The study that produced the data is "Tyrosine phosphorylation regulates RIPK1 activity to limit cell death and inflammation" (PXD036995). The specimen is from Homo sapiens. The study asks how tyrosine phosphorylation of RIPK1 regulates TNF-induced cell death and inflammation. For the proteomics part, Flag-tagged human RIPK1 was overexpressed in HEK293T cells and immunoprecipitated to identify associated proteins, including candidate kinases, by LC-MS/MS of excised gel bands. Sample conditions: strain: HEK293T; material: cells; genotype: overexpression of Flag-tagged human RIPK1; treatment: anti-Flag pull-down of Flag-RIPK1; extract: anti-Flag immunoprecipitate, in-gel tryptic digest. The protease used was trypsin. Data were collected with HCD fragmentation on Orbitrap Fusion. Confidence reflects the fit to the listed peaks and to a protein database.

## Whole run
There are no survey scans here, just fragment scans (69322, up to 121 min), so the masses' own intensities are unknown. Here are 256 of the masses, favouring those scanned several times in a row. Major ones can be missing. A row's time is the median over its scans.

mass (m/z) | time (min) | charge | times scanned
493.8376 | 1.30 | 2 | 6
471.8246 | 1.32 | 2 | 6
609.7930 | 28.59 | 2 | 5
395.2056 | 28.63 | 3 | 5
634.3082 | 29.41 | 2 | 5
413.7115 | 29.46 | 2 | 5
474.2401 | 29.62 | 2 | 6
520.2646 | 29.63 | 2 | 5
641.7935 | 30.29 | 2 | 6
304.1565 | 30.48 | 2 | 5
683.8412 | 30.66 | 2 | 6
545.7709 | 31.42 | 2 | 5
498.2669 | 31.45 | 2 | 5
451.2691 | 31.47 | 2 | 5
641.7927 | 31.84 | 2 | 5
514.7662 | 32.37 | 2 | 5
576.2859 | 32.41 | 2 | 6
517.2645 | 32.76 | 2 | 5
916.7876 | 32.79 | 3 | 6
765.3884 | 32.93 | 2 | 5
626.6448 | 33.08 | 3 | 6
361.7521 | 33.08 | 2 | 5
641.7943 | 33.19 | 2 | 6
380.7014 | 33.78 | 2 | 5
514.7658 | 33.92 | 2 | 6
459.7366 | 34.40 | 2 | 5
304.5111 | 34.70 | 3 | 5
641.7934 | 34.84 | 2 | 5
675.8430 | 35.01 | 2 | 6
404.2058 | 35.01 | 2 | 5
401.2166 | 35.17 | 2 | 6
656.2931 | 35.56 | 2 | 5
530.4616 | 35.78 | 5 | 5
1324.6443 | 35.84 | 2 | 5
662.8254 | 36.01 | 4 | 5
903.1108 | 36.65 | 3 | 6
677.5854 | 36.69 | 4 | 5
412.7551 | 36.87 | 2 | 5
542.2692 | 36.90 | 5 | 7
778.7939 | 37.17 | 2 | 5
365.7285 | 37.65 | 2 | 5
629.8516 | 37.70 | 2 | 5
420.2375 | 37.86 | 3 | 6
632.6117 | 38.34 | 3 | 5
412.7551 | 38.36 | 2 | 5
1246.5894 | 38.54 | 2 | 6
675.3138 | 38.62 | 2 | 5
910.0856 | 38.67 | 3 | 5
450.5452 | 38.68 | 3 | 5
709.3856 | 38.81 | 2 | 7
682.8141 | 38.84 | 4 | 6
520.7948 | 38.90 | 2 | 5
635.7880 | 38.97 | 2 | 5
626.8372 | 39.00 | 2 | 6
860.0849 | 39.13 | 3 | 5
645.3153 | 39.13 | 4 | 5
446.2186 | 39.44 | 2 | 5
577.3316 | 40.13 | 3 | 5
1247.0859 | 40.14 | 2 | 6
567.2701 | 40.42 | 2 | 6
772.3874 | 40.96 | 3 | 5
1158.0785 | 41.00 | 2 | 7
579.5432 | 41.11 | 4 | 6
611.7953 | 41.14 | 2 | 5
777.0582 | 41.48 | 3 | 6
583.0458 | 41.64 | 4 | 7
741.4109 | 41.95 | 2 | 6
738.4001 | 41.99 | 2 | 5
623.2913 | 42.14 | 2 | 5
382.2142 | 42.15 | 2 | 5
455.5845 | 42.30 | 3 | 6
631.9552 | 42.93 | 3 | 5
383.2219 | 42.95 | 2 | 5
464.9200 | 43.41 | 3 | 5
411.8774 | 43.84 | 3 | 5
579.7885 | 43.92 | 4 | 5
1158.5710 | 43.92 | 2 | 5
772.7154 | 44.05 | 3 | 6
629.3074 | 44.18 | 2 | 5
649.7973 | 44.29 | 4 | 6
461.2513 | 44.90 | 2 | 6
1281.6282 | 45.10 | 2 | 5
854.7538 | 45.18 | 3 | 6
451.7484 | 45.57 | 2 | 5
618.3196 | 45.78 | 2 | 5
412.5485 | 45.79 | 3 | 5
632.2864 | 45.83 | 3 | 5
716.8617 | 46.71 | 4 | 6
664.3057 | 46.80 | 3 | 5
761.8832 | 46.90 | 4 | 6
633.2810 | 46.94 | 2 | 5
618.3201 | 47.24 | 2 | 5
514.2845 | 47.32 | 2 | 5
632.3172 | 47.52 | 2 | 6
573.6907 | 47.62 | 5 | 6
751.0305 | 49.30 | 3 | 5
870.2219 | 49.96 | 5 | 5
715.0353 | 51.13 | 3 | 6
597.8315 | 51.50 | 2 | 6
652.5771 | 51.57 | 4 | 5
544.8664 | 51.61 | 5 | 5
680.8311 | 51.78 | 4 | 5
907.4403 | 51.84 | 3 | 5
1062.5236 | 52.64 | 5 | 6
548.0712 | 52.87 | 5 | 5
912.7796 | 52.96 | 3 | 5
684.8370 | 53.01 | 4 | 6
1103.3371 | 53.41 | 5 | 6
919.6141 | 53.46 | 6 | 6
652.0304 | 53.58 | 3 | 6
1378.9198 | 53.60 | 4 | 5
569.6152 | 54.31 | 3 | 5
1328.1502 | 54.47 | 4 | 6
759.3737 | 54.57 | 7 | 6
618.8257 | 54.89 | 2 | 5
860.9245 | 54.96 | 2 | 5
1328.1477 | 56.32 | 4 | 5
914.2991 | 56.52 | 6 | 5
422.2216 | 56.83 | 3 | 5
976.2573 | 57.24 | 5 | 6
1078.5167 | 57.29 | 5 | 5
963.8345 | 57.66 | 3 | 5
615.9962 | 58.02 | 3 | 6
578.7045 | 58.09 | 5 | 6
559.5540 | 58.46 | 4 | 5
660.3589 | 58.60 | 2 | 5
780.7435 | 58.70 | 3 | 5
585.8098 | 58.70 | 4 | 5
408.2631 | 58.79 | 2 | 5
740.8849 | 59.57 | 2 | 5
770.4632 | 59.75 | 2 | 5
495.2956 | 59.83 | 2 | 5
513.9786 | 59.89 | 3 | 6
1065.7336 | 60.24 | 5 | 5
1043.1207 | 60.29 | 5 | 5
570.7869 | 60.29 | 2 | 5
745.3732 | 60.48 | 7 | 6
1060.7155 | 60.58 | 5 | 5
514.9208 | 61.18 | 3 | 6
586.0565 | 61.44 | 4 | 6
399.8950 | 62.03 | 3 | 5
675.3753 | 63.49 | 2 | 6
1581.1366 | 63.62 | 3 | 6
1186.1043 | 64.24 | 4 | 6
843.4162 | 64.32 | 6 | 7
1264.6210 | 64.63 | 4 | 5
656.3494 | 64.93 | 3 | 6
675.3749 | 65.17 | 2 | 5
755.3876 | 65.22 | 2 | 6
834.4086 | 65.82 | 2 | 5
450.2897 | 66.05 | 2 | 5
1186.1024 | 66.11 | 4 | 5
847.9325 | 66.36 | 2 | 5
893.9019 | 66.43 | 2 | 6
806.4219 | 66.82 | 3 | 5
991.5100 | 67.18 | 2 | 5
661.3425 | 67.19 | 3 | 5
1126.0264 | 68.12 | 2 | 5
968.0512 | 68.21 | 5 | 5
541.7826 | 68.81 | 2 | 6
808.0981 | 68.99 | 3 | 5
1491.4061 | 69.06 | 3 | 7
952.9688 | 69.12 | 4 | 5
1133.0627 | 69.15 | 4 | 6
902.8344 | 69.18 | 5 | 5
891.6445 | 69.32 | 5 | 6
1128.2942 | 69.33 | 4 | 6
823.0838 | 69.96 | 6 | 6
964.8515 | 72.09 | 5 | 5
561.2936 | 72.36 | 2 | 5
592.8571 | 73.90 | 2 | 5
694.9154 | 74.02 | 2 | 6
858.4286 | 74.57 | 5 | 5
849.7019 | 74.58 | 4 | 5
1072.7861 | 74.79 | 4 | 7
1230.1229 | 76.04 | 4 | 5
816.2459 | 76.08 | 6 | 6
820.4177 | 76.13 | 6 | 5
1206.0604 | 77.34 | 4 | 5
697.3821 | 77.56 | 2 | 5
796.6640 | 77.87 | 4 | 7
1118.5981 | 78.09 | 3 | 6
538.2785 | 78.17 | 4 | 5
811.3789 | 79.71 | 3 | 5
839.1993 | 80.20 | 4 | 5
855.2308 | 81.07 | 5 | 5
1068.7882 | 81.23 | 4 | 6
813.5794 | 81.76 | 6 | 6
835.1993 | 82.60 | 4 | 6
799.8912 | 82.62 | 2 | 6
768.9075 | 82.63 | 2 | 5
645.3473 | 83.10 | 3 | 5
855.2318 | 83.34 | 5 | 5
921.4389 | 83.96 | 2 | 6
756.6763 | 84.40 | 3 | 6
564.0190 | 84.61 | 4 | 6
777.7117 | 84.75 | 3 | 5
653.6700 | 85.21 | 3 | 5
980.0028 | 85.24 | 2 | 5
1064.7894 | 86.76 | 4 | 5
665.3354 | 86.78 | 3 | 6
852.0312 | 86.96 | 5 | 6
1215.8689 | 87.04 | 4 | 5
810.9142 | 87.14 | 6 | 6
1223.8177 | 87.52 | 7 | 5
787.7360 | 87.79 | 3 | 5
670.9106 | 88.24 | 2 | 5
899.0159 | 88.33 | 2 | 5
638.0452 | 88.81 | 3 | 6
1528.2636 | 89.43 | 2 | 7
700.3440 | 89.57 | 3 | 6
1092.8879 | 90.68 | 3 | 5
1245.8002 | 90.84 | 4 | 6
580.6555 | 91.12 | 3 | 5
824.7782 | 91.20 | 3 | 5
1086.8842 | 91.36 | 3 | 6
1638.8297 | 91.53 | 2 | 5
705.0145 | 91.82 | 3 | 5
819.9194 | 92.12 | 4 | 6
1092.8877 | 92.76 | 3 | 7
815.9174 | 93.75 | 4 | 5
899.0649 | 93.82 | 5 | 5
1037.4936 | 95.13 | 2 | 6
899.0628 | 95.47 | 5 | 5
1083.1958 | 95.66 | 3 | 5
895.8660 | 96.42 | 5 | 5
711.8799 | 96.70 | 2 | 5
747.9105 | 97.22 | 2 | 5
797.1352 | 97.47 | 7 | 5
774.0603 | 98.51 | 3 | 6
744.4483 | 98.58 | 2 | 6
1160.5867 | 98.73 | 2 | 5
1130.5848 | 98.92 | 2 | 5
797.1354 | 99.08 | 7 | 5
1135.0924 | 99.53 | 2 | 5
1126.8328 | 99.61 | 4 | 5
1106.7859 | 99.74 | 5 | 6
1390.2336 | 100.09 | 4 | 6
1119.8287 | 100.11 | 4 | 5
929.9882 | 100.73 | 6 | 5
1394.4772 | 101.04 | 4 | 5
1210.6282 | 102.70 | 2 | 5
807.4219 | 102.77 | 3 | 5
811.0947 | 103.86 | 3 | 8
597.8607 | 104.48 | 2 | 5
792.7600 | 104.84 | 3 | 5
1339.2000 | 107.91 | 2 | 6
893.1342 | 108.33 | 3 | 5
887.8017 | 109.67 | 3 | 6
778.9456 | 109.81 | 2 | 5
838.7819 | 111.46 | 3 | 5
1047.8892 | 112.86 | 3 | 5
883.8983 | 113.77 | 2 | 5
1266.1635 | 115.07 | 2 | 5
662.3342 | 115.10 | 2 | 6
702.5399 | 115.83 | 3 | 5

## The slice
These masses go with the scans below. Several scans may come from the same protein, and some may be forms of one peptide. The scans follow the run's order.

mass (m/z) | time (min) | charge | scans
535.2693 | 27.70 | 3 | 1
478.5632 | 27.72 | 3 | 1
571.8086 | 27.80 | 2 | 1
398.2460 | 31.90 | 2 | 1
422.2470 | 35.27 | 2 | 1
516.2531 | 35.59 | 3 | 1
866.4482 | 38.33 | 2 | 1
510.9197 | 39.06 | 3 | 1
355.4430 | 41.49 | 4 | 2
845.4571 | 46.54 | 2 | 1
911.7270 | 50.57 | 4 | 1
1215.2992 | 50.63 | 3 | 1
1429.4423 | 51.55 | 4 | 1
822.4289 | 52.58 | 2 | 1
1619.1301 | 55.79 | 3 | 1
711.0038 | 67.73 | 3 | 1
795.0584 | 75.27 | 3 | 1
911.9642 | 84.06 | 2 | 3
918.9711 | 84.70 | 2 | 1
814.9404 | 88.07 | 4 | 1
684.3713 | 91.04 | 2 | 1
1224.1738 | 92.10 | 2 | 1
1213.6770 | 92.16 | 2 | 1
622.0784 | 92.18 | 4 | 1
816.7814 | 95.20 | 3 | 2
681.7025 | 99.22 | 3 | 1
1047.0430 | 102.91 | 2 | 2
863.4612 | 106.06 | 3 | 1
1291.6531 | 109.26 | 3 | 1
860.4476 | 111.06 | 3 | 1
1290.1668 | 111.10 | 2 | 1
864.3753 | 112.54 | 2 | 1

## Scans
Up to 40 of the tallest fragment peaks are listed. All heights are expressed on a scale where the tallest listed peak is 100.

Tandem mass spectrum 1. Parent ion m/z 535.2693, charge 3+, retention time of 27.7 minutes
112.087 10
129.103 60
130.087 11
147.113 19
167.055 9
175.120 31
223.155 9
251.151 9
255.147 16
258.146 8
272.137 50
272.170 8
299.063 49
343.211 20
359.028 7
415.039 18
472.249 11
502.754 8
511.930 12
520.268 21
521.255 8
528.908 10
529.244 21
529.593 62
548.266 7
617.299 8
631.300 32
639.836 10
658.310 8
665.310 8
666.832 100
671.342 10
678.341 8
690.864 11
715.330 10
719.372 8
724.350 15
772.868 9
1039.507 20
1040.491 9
Proposed peptide: RDHRPPC[+71.0371]AQEAPR - likely
Peak identities: {"666.832": "y11++", "529.593": "precursor-NH3+++", "272.137": "b2", "631.300": "b10++", "175.120": "y1", "1039.507": "y9", "343.211": "y3", "255.147": "y2-NH3", "724.350": "y12++", "472.249": "y4", "715.330": "b12++", "112.087": "immonium R-NH3", "671.342": "y6", "658.310": "b11-NH3++", "502.754": "b8++", "272.170": "y2", "548.266": "b4-NH3"}

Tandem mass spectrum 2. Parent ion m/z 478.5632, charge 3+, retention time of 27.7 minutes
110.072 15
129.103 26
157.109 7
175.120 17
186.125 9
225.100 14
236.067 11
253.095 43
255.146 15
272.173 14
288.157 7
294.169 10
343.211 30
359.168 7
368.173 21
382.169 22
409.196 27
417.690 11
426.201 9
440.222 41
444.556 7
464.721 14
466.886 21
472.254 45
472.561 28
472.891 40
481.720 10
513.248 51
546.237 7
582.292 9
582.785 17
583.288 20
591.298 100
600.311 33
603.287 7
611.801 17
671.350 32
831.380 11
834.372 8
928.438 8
Proposed peptide: DHRPPC[+57.0215]AQEAPR - near certain
Peak identities: {"591.298": "y10++", "513.248": "y9++", "472.254": "y4", "253.095": "b2", "440.222": "y11+++", "472.891": "precursor-NH3+++", "600.311": "y5", "671.350": "y6", "343.211": "y3", "472.561": "precursor-H2O+++", "409.196": "b3", "382.169": "b6++", "583.288": "y5-NH3", "582.785": "y10-NH3++", "175.120": "y1", "255.146": "y2-NH3", "110.072": "immonium H", "225.100": "a2", "272.173": "y2", "464.721": "y8++", "831.380": "y7", "417.690": "b7++", "294.169": "internal HR", "481.720": "b8++", "426.201": "internal QEAP", "834.372": "b7", "928.438": "y8", "157.109": "y1-H2O", "546.237": "b9++"}

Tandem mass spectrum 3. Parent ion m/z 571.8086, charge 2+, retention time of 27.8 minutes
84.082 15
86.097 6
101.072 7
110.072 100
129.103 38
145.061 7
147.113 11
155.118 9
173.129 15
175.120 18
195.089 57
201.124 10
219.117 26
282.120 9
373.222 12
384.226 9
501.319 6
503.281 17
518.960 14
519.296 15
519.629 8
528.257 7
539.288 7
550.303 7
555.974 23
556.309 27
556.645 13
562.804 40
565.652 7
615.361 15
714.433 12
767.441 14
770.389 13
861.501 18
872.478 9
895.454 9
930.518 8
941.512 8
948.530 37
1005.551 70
Proposed peptide: HGSFVNKPTR - near certain
Peak identities: {"110.072": "immonium H", "1005.551": "y9", "195.089": "b2", "562.804": "precursor-H2O++", "948.530": "y8", "175.120": "y1", "861.501": "y7", "503.281": "y9++", "615.361": "y5", "84.082": "immonium K-NH3", "714.433": "y6", "373.222": "y3", "282.120": "b3", "930.518": "y8-H2O", "145.061": "internal GS", "528.257": "b5", "501.319": "y4"}

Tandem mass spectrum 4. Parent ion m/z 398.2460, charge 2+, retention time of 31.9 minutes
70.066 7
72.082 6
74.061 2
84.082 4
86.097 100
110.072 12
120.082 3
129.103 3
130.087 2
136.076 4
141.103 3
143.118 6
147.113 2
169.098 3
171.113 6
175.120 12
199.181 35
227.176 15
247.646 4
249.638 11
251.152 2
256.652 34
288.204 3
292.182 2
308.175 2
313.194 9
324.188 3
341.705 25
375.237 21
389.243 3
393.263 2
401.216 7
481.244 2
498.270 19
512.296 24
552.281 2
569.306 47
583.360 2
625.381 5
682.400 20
Proposed peptide: no peptide assigned

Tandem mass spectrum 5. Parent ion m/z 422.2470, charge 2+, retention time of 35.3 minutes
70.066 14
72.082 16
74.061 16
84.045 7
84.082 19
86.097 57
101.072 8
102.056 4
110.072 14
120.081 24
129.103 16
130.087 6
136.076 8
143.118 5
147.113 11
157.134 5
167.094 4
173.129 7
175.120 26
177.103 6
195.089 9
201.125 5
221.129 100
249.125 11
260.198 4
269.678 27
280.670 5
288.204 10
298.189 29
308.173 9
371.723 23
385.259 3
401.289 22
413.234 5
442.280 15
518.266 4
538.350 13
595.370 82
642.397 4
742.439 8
Proposed peptide: TFGHLLR - near certain
Peak identities: {"221.129": "a2", "595.370": "y5", "86.097": "immonium L/I", "298.189": "y5++", "269.678": "y4++", "175.120": "y1", "120.081": "immonium F", "371.723": "y6++", "401.289": "y3", "74.061": "a1", "110.072": "immonium H", "538.350": "y4", "249.125": "b2", "288.204": "y2", "195.089": "internal GH", "308.173": "internal GHL", "742.439": "y6", "167.094": "internal GH-CO"}

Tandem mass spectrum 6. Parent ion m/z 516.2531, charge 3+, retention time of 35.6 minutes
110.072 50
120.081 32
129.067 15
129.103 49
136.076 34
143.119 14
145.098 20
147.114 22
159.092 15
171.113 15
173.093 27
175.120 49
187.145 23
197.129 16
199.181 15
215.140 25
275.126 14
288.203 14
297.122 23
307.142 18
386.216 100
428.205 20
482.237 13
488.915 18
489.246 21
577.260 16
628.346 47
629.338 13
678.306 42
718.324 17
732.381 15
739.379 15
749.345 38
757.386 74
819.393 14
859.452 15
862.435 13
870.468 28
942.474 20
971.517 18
Proposed peptide: M[+15.9949]GAYHTIELEPNR - near certain
Peak identities: {"386.216": "y3", "757.386": "y6", "110.072": "immonium H", "175.120": "y1", "628.346": "y5", "678.306": "b12-NH3++", "136.076": "immonium Y", "870.468": "y7", "215.140": "internal TI", "187.145": "internal TI-CO", "971.517": "y8", "197.129": "internal TI-H2O", "739.379": "y6-H2O", "129.067": "internal GA"}

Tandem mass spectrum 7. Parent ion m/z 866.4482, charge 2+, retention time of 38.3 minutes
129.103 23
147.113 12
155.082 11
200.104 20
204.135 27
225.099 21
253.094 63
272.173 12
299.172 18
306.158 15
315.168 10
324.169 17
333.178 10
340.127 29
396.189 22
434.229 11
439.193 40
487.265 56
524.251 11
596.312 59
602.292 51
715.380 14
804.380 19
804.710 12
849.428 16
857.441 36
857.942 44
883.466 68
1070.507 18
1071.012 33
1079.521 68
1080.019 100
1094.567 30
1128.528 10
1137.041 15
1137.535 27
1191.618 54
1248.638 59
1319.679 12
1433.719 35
Proposed peptide: QAVGGAGPPNPAIN[+0.9840]GSAPR - near certain
Peak identities: {"883.466": "y9", "596.312": "y12++", "1248.638": "y13", "487.265": "y5", "1191.618": "y12", "602.292": "y6", "857.942": "precursor-H2O++ iso1", "857.441": "precursor-H2O++", "1433.719": "y16", "1094.567": "y11", "396.189": "b5-NH3", "200.104": "b2", "299.172": "b3", "849.428": "b10", "715.380": "y7", "1319.679": "y14", "272.173": "y2", "524.251": "b7-NH3", "155.082": "internal GP"}

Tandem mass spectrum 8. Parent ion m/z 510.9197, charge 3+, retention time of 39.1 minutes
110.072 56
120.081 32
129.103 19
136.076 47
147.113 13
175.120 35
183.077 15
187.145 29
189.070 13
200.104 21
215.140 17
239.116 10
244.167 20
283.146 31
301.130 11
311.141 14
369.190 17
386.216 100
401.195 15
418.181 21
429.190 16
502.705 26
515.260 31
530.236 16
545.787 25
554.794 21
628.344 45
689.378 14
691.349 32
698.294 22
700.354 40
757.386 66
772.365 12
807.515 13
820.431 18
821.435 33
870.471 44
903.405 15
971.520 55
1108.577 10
Relative to scan 6, the neutral mass is about 16.00 Da lighter. Shared peaks include that scan's y1, y3, y5, y6, y7 and y8.
Proposed peptide: MGAYHTIELEPNR - near certain
Peak identities: {"386.216": "y3", "757.386": "y6", "110.072": "immonium H", "971.520": "y8", "136.076": "immonium Y", "628.344": "y5", "870.471": "y7", "700.354": "y12++", "175.120": "y1", "691.349": "y12-H2O++", "515.260": "y4", "187.145": "internal TI-CO", "545.787": "y9-H2O++", "554.794": "y9++", "369.190": "y3-NH3", "215.140": "internal TI", "429.190": "internal GAYH", "903.405": "b8", "189.070": "b2", "301.130": "internal YH", "1108.577": "y9", "239.116": "internal HT"}

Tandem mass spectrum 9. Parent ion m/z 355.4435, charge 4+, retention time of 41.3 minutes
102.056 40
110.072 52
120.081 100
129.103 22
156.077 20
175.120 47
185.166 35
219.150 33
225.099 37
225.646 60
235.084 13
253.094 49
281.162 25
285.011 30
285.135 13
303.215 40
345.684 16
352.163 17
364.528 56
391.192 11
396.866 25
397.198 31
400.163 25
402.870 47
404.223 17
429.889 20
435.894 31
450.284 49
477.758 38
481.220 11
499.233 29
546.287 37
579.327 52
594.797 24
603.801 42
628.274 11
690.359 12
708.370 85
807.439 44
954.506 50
Proposed peptide: LVS[+27.9949]HFVEEFKR - toss-up; or [+27.9949]-LVSHFVEEFKR - long shot
Peak identities (first sequence): {"120.081": "immonium F", "708.370": "y5", "225.646": "y3++", "364.528": "y8+++", "579.327": "y4", "110.072": "immonium H", "954.506": "y7", "253.094": "internal S[+27.9949]H", "450.284": "y3", "402.870": "y9+++", "175.120": "y1", "807.439": "y6", "603.801": "y9++", "102.056": "immonium E", "303.215": "y2", "477.758": "y7++", "225.099": "internal S[+27.9949]H-CO", "546.287": "y8++", "185.166": "a2", "435.894": "y10+++", "499.233": "internal VS[+27.9949]HF", "281.162": "y4-H2O++", "400.163": "internal S[+27.9949]HF", "594.797": "y9-H2O++", "352.163": "internal VS[+27.9949]H", "404.223": "y6++", "345.684": "y5-H2O++", "285.135": "internal HF", "235.084": "internal S[+27.9949]H-H2O", "690.359": "y5-H2O"}

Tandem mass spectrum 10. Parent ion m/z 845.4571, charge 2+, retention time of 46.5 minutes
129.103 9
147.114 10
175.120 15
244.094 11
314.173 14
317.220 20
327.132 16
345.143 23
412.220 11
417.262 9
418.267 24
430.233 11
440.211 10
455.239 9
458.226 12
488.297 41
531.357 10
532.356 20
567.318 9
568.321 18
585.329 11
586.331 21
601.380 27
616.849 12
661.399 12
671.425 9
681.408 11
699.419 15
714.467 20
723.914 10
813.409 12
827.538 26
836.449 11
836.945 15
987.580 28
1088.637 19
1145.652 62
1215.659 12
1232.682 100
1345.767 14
Proposed peptide: AGDTLSGTC[+57.0215]LLIANKR - near certain
Peak identities: {"1232.682": "y11", "1145.652": "y10", "488.297": "y4", "987.580": "y8", "601.380": "y5", "345.143": "b4", "714.467": "y6", "1088.637": "y9", "327.132": "b4-H2O", "175.120": "y1", "836.945": "precursor-NH3++", "1345.767": "y12", "458.226": "b5", "616.849": "y11++", "1215.659": "y11-NH3", "430.233": "a5", "244.094": "b3", "836.449": "precursor-H2O++", "723.914": "y13++", "440.211": "b5-H2O", "417.262": "y3"}

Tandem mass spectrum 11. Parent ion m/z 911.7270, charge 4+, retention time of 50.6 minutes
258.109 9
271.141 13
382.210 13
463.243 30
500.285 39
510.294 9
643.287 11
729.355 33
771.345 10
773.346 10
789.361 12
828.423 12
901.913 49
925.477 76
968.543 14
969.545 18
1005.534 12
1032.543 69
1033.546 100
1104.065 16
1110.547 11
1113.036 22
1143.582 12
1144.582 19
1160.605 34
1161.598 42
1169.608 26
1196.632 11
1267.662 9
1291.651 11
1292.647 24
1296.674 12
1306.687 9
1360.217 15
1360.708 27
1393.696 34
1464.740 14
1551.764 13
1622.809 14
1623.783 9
Proposed peptide: EGAAPGAARPTAPNAQTPSHLGATLPVGQPVGGDPEVR - toss-up
Peak identities: {"1033.546": "y21-NH3++", "925.477": "y9", "500.285": "y4", "1160.605": "b25-H2O++", "729.355": "y7", "463.243": "y9++", "1360.708": "b29++ iso1", "1169.608": "b25++", "1104.065": "b24-H2O++", "1360.217": "b29++", "382.210": "internal PVGQ", "828.423": "y8", "1110.547": "y11", "1267.662": "b27++", "258.109": "b3", "1306.687": "y13"}

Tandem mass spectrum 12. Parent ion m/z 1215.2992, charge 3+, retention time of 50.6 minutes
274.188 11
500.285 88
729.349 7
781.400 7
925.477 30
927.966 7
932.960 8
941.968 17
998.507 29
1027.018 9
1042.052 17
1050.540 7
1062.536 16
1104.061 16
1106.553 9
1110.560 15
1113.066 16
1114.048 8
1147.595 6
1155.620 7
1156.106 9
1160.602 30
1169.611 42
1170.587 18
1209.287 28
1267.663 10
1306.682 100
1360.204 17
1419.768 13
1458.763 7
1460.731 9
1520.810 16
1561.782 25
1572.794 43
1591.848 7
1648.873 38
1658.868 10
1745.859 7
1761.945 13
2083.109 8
Proposed peptide: EGAAPGAARPTAPNAQTPSHLGATLPVGQPVGGDPEVR - very likely
Peak identities: {"1306.682": "y13", "500.285": "y4", "1572.794": "b34++", "1169.611": "b25++", "1648.873": "y17", "1160.602": "b25-H2O++", "925.477": "y9", "998.507": "b21++", "1209.287": "precursor-H2O+++", "1561.782": "b17", "941.968": "b20++", "1042.052": "y21++", "1360.204": "b29++", "1104.061": "b24-H2O++", "1062.536": "b23++", "1113.066": "b24++", "1520.810": "y15", "1110.560": "y11", "1761.945": "y18", "1419.768": "y14", "274.188": "y2", "1267.663": "b27++", "1460.731": "b16", "1027.018": "b22++", "932.960": "b20-H2O++", "2083.109": "y21", "781.400": "b9", "1591.848": "y16", "1745.859": "b19", "729.349": "y7", "1050.540": "b12", "1147.595": "b13"}

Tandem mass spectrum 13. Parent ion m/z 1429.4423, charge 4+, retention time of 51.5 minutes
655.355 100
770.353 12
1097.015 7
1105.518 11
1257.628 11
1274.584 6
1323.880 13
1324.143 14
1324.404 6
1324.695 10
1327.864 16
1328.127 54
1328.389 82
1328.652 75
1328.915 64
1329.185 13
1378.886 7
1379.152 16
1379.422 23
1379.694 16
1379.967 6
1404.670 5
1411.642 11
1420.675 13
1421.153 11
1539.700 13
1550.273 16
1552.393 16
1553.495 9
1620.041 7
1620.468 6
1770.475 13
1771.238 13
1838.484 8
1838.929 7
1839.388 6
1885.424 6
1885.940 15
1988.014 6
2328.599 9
Proposed peptide: no confident match

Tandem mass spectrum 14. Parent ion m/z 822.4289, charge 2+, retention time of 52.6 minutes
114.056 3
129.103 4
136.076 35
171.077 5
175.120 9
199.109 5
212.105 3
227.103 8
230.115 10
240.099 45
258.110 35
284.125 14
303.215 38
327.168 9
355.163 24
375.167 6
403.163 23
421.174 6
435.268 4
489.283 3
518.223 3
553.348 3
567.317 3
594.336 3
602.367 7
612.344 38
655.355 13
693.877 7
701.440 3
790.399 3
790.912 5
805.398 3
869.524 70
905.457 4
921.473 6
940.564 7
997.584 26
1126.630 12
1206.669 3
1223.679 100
Proposed peptide: [+42.0106]-AGSYPEGAPAVLADKR - near certain
Peak identities: {"1223.679": "y12", "869.524": "y8", "240.099": "b3-H2O", "612.344": "y12++", "303.215": "y2", "258.110": "b3", "136.076": "immonium Y", "997.584": "y10", "355.163": "internal PEGA", "403.163": "b4-H2O", "284.125": "internal PEG", "1126.630": "y11", "230.115": "a3", "175.120": "y1", "227.103": "internal PE", "940.564": "y9", "602.367": "y5", "693.877": "y13++", "421.174": "b4", "199.109": "internal PE-CO", "171.077": "b2", "435.268": "y8++", "489.283": "y4", "701.440": "y6", "114.056": "b1", "567.317": "internal PAVLAD", "518.223": "b5"}

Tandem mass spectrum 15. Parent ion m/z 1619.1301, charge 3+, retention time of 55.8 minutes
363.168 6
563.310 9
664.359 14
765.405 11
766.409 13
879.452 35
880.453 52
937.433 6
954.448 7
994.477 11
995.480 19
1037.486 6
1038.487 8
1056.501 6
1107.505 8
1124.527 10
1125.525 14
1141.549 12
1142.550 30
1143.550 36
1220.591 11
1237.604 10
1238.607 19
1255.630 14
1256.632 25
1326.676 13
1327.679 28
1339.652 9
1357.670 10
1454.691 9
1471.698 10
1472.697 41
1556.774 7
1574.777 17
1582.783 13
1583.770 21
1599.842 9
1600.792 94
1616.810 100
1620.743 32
Proposed peptide: unassigned

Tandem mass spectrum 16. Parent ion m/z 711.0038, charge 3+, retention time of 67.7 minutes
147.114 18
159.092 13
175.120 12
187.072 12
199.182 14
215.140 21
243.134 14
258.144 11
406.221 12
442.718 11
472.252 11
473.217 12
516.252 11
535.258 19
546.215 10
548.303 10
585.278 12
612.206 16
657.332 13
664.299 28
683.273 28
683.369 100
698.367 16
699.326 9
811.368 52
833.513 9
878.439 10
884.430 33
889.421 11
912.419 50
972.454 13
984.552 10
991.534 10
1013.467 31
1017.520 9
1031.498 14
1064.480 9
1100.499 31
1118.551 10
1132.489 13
Proposed peptide: GKHDFIGEFSTTFEEMQK - near certain
Peak identities: {"811.368": "y6", "912.419": "y7", "884.430": "b8", "1013.467": "y8", "1100.499": "y9", "664.299": "y5", "535.258": "y4", "147.114": "y1", "698.367": "b6", "1031.498": "b9", "585.278": "b5", "187.072": "internal GE", "442.718": "b8++", "516.252": "b9++", "258.144": "y2-NH3"}

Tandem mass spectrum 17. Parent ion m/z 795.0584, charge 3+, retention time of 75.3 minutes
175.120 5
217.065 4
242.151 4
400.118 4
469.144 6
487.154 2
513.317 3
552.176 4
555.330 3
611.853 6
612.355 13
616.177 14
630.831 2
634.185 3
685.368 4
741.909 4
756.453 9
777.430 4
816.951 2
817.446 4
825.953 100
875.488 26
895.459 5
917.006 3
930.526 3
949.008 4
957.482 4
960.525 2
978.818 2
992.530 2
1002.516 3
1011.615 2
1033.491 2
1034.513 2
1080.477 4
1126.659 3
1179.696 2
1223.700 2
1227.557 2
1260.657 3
Proposed peptide: TC[+47.9847]FSM[+15.9949]VPALQQELDSRPQLR - very likely
Peak identities: {"825.953": "y14++", "875.488": "y15++", "616.177": "b5-H2O", "756.453": "y6", "469.144": "b4-H2O", "175.120": "y1", "817.446": "y14-NH3++", "685.368": "y11++", "777.430": "y13++", "400.118": "b3", "242.151": "internal LQ", "741.909": "y12++", "949.008": "y16++", "513.317": "y4", "634.185": "b5", "917.006": "y16-CH4SO++", "992.530": "y17++", "960.525": "y17-CH4SO++", "816.951": "y14-H2O++", "487.154": "b4"}

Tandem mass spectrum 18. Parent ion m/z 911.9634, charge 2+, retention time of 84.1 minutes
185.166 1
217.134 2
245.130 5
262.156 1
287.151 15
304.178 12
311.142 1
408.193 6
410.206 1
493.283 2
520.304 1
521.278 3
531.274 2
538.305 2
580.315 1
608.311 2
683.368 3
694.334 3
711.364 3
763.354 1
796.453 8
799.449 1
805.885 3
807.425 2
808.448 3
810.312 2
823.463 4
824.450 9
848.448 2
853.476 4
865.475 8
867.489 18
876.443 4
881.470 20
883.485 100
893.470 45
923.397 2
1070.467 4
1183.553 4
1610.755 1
Proposed peptide: VLPGSSVLFLC[+57.0215]DMQEK - very likely
Peak identities: {"1070.467": "y8", "1183.553": "y9", "805.885": "y14++", "923.397": "y7", "810.312": "y6", "1610.755": "y14", "185.166": "a2"}

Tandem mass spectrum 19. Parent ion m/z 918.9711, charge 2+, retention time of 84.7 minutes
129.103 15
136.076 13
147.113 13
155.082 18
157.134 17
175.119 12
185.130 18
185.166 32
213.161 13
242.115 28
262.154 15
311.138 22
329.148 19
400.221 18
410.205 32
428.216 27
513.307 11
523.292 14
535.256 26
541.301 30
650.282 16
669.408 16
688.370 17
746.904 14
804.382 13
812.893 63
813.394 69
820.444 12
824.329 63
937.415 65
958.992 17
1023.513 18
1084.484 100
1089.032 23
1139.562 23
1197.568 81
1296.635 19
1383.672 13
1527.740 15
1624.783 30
Against scan 18, the neutral mass is about 14.02 Da heavier. Shifted by that mass: scan 18's y6 to 824.329, y7 to 937.415, y8 to 1084.484, y9 to 1197.568, y14 to 1624.783.
Proposed peptide: VLPGSSVLFLC[+71.0371]DMQEK - very likely
Peak identities: {"1084.484": "y8", "1197.568": "y9", "813.394": "y14++ iso1", "937.415": "y7", "824.329": "y6", "812.893": "y14++", "185.166": "a2", "541.301": "b6", "1624.783": "y14", "242.115": "internal PGS", "428.216": "internal PGSSV", "535.256": "y4", "329.148": "internal PGSS", "1296.635": "y10", "155.082": "internal PG", "650.282": "y5", "129.103": "y1-H2O", "523.292": "b6-H2O", "213.161": "b2", "1383.672": "y11", "147.113": "y1", "804.382": "y14-NH3++", "513.307": "a6"}

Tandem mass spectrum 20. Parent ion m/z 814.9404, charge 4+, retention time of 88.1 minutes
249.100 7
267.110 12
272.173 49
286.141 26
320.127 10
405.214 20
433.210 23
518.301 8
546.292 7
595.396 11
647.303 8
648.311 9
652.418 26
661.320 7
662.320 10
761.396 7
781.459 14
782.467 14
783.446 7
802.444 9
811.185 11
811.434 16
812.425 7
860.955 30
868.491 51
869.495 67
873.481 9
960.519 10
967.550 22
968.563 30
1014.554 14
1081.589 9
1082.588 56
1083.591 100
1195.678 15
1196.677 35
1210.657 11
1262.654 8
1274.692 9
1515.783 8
Proposed peptide: no peptide assigned
Part of the spectrum fits: IGDFIDVSEGPLIPR/2 at m/z 814.44, with y2 272.173, b3 286.141, b4 433.210, b5 546.292, y5 595.396, y6 652.418, b6 661.320, y7 781.459, y8 868.491, y9 967.550, y10 1082.588

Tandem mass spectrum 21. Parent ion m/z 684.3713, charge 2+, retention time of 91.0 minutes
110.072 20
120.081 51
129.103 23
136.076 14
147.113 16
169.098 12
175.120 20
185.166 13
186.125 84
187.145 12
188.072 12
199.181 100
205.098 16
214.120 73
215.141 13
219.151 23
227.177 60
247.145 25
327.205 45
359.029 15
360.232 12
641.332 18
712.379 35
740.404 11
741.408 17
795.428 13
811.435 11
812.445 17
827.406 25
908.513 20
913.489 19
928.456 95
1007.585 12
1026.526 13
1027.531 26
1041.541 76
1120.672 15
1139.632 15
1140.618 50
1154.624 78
Proposed peptide: NVLITDFFGSVR - near certain
Peak identities: {"928.456": "y8", "186.125": "a2", "1154.624": "y10", "1041.541": "y9", "214.120": "b2", "120.081": "immonium F", "327.205": "b3", "712.379": "y6", "827.406": "y7", "175.120": "y1", "205.098": "internal FG", "215.141": "internal IT", "187.145": "internal IT-CO"}
Further peaks fit a co-eluting peptide: IILNTAVAEFFK/2 at m/z 683.40, with y1 147.113, b2 227.177, y5 641.332, y6 740.404, y7 811.435, y9 1026.526

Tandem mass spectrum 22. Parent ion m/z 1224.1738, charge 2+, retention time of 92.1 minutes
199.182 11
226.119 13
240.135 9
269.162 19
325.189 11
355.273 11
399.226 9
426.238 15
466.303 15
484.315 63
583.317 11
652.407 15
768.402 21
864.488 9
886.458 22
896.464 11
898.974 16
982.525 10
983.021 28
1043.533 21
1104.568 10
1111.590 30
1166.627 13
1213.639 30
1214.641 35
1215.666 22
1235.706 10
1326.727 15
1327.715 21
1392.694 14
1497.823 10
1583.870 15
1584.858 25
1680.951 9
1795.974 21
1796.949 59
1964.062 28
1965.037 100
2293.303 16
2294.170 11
Proposed peptide: LIKEPAPDSGLLGLFQGQNSLLH - near certain
Peak identities: {"484.315": "b4", "1214.641": "y11 iso1", "1213.639": "y11", "1215.666": "precursor-NH3++", "768.402": "y7", "1043.533": "y9", "269.162": "y2", "426.238": "internal KEPA", "1583.870": "y15", "652.407": "b6", "466.303": "b4-H2O", "1326.727": "y12", "355.273": "b3", "896.464": "y8", "199.182": "a2", "982.525": "y19++", "864.488": "b8"}

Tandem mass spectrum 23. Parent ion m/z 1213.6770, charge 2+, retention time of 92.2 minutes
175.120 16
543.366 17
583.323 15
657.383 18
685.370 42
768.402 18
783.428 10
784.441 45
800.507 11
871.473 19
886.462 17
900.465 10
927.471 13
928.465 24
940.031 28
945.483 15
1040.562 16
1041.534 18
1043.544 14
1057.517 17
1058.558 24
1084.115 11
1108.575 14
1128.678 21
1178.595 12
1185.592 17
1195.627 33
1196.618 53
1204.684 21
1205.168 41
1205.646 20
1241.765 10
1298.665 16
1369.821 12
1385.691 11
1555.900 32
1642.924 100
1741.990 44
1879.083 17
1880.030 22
Proposed peptide: IFSSLHVSGEQLSQLTGVAAILR - near certain
Peak identities: {"1642.924": "y16", "784.441": "b7", "1741.990": "y17", "685.370": "b6", "1205.168": "precursor-NH3++", "1555.900": "y15", "940.031": "y18++", "1128.678": "y11", "1204.684": "precursor-H2O++", "871.473": "b8", "543.366": "y5", "1185.592": "b11", "175.120": "y1", "1369.821": "y13", "800.507": "y8", "1241.765": "y12"}

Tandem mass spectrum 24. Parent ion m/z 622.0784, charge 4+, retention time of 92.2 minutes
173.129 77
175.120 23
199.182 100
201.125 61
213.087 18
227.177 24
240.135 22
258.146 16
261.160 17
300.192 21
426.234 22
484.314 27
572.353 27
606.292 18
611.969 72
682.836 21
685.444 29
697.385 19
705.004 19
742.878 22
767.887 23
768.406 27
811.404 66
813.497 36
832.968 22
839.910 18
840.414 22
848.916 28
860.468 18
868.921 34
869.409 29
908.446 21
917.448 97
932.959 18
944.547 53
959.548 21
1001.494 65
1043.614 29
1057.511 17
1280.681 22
Proposed peptide: unidentified

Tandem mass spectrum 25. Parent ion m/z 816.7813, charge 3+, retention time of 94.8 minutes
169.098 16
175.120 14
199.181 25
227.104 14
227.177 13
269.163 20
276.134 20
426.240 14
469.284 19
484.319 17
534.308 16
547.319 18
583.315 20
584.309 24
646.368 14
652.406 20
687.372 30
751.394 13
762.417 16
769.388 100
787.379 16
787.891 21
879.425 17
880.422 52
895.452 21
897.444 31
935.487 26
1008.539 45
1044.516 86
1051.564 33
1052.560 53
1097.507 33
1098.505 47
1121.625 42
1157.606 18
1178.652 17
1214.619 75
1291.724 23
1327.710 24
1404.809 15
Compared with scan 22, this peptide measures about 0.99 Da heavier. Shared peaks include that scan's b4, b6 and y2. Moved by the same mass: scan 22's y7 to 769.388, y8 to 897.444, y9 to 1044.516, y11 to 1214.619, y12 to 1327.710.
Proposed peptide: LIKEPAPDSGLLGLFQGQN[+0.9840]SLLH - very likely; or LIKEPAPDSGLLGLFQGQ[+0.9840]NSLLH - long shot
Peak identities (first sequence): {"769.388": "y7", "1044.516": "y9", "1214.619": "y11", "880.422": "y8-NH3", "1008.539": "b10", "1121.625": "b11", "897.444": "y8", "199.181": "a2", "1327.710": "y12", "584.309": "y5", "1291.724": "b13", "583.315": "internal PDSGLL", "276.134": "internal FQ", "652.406": "b6", "269.163": "y2", "469.284": "y4", "1157.606": "y10", "484.319": "b4", "879.425": "y8-H2O", "169.098": "internal PA", "1404.809": "b14", "646.368": "b13++", "227.104": "internal EP", "426.240": "internal KEPA", "227.177": "b2"}

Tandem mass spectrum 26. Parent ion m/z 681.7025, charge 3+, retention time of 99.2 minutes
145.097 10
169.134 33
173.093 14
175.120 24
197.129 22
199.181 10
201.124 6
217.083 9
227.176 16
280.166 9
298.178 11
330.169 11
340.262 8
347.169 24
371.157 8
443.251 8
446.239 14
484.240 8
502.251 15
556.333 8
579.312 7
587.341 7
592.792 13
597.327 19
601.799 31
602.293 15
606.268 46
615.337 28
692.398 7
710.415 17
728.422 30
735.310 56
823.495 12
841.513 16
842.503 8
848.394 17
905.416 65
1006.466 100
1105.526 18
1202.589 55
Proposed peptide: ATSELILLPVTGLEC[+57.0215]VGDR - near certain
Peak identities: {"1006.466": "y9", "905.416": "y8", "735.310": "y6", "1202.589": "y11", "606.268": "y5", "169.134": "internal PV-CO", "601.799": "y11++", "728.422": "b7", "615.337": "b6", "175.120": "y1", "347.169": "y3", "197.129": "internal PV", "597.327": "b6-H2O", "1105.526": "y10", "848.394": "y7", "710.415": "b7-H2O", "841.513": "b8", "227.176": "internal LI", "502.251": "b5", "446.239": "y4", "173.093": "b2", "592.792": "y11-H2O++", "823.495": "b8-H2O", "330.169": "internal SEL", "298.178": "internal PVT", "145.097": "a2", "199.181": "internal LI-CO", "280.166": "internal PVT-H2O", "217.083": "internal SE", "443.251": "internal SELI", "371.157": "b4-H2O", "340.262": "internal LIL", "484.240": "b5-H2O", "587.341": "a6", "201.124": "internal VT"}

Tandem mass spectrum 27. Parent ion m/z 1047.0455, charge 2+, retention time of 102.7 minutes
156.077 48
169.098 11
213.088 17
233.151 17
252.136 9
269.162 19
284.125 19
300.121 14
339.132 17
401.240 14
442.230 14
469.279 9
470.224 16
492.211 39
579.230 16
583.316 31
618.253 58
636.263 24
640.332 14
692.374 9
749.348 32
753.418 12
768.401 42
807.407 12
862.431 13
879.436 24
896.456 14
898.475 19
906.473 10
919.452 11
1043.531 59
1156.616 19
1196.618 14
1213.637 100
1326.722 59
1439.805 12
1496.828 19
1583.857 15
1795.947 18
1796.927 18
Relative to scan 22, this peptide measures about 354.26 Da lighter. The peaks in common include that scan's y2, y7, y8, y9, y11, y12 and y15.
Proposed peptide: EPAPDSGLLGLFQGQNSLLH - near certain
Peak identities: {"1213.637": "y11", "1326.722": "y12", "1043.531": "y9", "156.077": "y1", "768.401": "y7", "492.211": "b5-H2O", "749.348": "b8-H2O", "879.436": "y8-NH3", "636.263": "b7-H2O", "898.475": "y17++", "1156.616": "y10", "284.125": "internal APD", "269.162": "y2", "1496.828": "y14", "1795.947": "y17", "213.088": "internal PD", "470.224": "internal PDSGL", "1583.857": "y15", "896.456": "y8", "300.121": "internal PDS", "1196.618": "y11-NH3", "862.431": "b9-H2O", "1439.805": "y13", "919.452": "b10-H2O", "169.098": "internal PA", "469.279": "y4"}

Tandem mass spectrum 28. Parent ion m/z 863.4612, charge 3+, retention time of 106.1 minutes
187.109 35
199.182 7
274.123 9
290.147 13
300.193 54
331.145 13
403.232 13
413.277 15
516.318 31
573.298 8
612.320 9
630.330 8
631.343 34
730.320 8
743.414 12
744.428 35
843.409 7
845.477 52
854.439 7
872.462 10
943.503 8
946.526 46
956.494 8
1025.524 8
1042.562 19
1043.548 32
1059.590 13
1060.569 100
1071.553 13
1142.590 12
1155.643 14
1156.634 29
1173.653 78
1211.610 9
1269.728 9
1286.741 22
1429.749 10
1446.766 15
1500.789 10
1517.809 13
Proposed peptide: SVLLC[+57.0215]GIEAQAC[+57.0215]ILNTTLDLLDR - near certain
Peak identities: {"1060.569": "y9", "1173.653": "y10", "300.193": "b3", "845.477": "y7", "946.526": "y8", "744.428": "y6", "187.109": "b2", "631.343": "y5", "1043.548": "y9-NH3", "516.318": "y4", "1156.634": "y10-NH3", "1286.741": "y11", "1042.562": "y9-H2O", "413.277": "b4", "1446.766": "y12", "1155.643": "y10-H2O", "1071.553": "b10", "290.147": "y2", "403.232": "y3", "331.145": "internal LC[+57.0215]G", "1517.809": "y13", "1142.590": "b11", "743.414": "b7", "1500.789": "y13-NH3", "872.462": "b8", "1429.749": "y12-NH3", "612.320": "b6-H2O", "274.123": "internal LC[+57.0215]", "943.503": "b9", "630.330": "b6", "854.439": "b8-H2O"}

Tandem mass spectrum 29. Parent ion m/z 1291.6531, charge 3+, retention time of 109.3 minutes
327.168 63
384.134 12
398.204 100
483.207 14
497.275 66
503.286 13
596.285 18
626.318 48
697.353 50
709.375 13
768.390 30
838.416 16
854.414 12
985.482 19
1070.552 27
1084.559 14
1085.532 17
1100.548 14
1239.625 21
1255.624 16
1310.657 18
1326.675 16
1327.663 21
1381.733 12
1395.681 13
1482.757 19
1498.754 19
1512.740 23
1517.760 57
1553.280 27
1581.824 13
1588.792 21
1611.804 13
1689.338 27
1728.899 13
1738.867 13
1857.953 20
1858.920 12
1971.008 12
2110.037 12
Proposed peptide: [+42.0106]-AAAAAVEAAAPMGALWGLVHDFVVGQQEGPADQVAADVK - very likely
Peak identities: {"398.204": "b5", "497.275": "b6", "327.168": "b4", "1517.760": "y29++", "697.353": "b8", "626.318": "b7", "768.390": "b9", "1553.280": "y30++", "1070.552": "y11", "1512.740": "y15", "1588.792": "y31++", "1327.663": "y13", "1857.953": "y18", "503.286": "y5", "1611.804": "y16", "2110.037": "y20"}

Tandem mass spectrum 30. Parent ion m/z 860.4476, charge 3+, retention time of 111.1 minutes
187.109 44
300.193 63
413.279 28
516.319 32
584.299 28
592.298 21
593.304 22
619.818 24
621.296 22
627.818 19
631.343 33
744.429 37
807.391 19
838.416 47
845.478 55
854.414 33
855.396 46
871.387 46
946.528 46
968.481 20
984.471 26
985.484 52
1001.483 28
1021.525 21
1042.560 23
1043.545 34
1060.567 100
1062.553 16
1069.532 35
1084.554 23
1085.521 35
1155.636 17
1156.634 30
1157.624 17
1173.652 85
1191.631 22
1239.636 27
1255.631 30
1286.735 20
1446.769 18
Relative to scan 28, this peptide measures about 9.04 Da lighter. The peaks in common include that scan's y5, y6, y7, y8, y9, y10, y11 and y12. Moved by the same mass: scan 28's b6 to 621.296.
Proposed peptide: SVLLC[+47.9847]GIEAQAC[+57.0215]ILNTTLDLLDR - very likely
Peak identities: {"1060.567": "y9", "1173.652": "y10", "300.193": "b3", "845.478": "y7", "946.528": "y8", "187.109": "b2", "744.429": "y6", "1043.545": "y9-NH3", "631.343": "y5", "516.319": "y4", "1156.634": "y10-NH3", "413.279": "b4", "1042.560": "y9-H2O", "621.296": "b6", "1286.735": "y11", "1446.769": "y12", "1155.636": "y10-H2O"}

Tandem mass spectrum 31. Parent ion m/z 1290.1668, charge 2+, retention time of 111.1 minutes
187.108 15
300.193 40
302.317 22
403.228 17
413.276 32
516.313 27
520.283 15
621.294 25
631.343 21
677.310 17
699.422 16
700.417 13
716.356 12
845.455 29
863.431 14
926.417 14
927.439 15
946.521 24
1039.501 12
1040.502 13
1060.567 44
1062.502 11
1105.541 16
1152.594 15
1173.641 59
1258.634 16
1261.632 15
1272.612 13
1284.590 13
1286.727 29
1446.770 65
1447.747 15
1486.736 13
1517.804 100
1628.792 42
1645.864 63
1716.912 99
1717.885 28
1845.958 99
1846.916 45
The same neutral mass as scan 30, at another charge and at about the same time. Recurring here: scan 30's b6, y4, y5, y8, y9, y10, y11 and y12.
Proposed peptide: SVLLC[+47.9847]GIEAQAC[+57.0215]ILNTTLDLLDR - very likely
Peak identities: {"1517.804": "y13", "1845.958": "y16", "1716.912": "y15", "1446.770": "y12", "1645.864": "y14", "1173.641": "y10", "1060.567": "y9", "300.193": "b3", "413.276": "b4", "1286.727": "y11", "516.313": "y4", "621.294": "b6", "946.521": "y8", "631.343": "y5", "403.228": "y3", "187.108": "b2", "863.431": "b8", "716.356": "b7-H2O", "1062.502": "b10"}

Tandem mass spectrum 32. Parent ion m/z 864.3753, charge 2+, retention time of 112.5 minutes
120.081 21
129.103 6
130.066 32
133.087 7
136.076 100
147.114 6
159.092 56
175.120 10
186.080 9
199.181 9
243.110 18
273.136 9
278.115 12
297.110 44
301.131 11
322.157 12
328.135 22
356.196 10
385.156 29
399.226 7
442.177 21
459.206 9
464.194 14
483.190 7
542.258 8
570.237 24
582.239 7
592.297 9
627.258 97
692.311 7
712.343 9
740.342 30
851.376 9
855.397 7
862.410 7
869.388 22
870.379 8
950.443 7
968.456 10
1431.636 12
Proposed peptide: C[+39.9949]ALGGQGLEVYNWYD - likely
Peak identities: {"136.076": "immonium Y", "627.258": "b7", "159.092": "immonium W", "297.110": "y2", "740.342": "b8", "385.156": "b4", "570.237": "b6", "869.388": "b9", "328.135": "b3", "442.177": "b5", "243.110": "internal GGQ", "464.194": "internal YNW", "1431.636": "b13", "278.115": "internal YN", "301.131": "internal NW", "356.196": "internal LGGQ", "968.456": "b10", "712.343": "a8", "273.136": "internal NW-CO", "851.376": "b9-H2O", "399.226": "internal GLEV", "950.443": "b10-H2O", "483.190": "y3"}

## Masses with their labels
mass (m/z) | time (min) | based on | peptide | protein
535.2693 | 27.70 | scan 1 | RDHRPPC[+71.0371]AQEAPR (uncertain) | SQSTM1, if the peptide is right
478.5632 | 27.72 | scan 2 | DHRPPC[+57.0215]AQEAPR | SQSTM1
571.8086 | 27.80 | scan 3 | HGSFVNKPTR | SHC1
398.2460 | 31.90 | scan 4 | unlabelled | -
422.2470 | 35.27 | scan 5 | TFGHLLR | PSMD2
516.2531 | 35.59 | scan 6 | M[+15.9949]GAYHTIELEPNR | PELO
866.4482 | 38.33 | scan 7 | QAVGGAGPPNPAIN[+0.9840]GSAPR | SHC1
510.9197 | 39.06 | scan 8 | MGAYHTIELEPNR | PELO
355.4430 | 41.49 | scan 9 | LVS[+27.9949]HFVEEFKR (site uncertain) | HSPA1L
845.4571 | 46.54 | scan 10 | AGDTLSGTC[+57.0215]LLIANKR | CARM1
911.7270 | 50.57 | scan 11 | EGAAPGAARPTAPNAQTPSHLGATLPVGQPVGGDPEVR (uncertain) | SHC1, if the peptide is right
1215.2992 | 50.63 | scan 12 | EGAAPGAARPTAPNAQTPSHLGATLPVGQPVGGDPEVR | SHC1
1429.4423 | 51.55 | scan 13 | unlabelled | -
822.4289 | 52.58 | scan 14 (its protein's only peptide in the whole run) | [+42.0106]-AGSYPEGAPAVLADKR | METTL2A (rests on one peptide)
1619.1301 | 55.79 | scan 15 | unlabelled | -
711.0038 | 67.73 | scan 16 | GKHDFIGEFSTTFEEMQK | CPNE7
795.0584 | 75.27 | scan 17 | TC[+47.9847]FSM[+15.9949]VPALQQELDSRPQLR | ISOC2
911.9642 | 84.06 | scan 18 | VLPGSSVLFLC[+57.0215]DMQEK | ISOC2
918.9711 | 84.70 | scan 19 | VLPGSSVLFLC[+71.0371]DMQEK | ISOC2
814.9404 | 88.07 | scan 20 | unlabelled | -
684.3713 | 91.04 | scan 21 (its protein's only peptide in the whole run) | NVLITDFFGSVR | PIGK (rests on one peptide)
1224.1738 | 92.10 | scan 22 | LIKEPAPDSGLLGLFQGQNSLLH | ISOC2
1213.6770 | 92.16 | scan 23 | IFSSLHVSGEQLSQLTGVAAILR | PELO
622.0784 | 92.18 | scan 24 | unlabelled | -
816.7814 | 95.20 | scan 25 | LIKEPAPDSGLLGLFQGQN[+0.9840]SLLH (site uncertain) | ISOC2
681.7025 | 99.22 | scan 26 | ATSELILLPVTGLEC[+57.0215]VGDR | WDR6
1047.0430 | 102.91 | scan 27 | EPAPDSGLLGLFQGQNSLLH | ISOC2
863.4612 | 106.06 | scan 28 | SVLLC[+57.0215]GIEAQAC[+57.0215]ILNTTLDLLDR | ISOC2
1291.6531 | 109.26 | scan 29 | [+42.0106]-AAAAAVEAAAPMGALWGLVHDFVVGQQEGPADQVAADVK | MMS19
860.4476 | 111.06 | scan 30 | SVLLC[+47.9847]GIEAQAC[+57.0215]ILNTTLDLLDR | ISOC2
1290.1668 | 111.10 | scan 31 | SVLLC[+47.9847]GIEAQAC[+57.0215]ILNTTLDLLDR | ISOC2
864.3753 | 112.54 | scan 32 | C[+39.9949]ALGGQGLEVYNWYD (uncertain) | WDR6, if the peptide is right

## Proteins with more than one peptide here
- Scans 3, 7 and 12: 3 peptides of SHC-transforming protein 1 (SHC1, P29353). These scans cover residues 137-146, 370-407 and 438-456 of its 583 residues. Scan 11 may belong here too.
- Scans 6, 8 and 23: 2 peptides of Protein pelota homolog (PELO, Q9BRX2). These scans cover residues 96-108 and 345-367 of its 385 residues.
- Scans 17, 18, 19, 22, 25, 27, 28, 30 and 31: 5 peptides of Isochorismatase domain-containing protein 2 (ISOC2, Q96AB3). These scans cover residues 11-26, 83-125 and 183-205 of its 205 residues.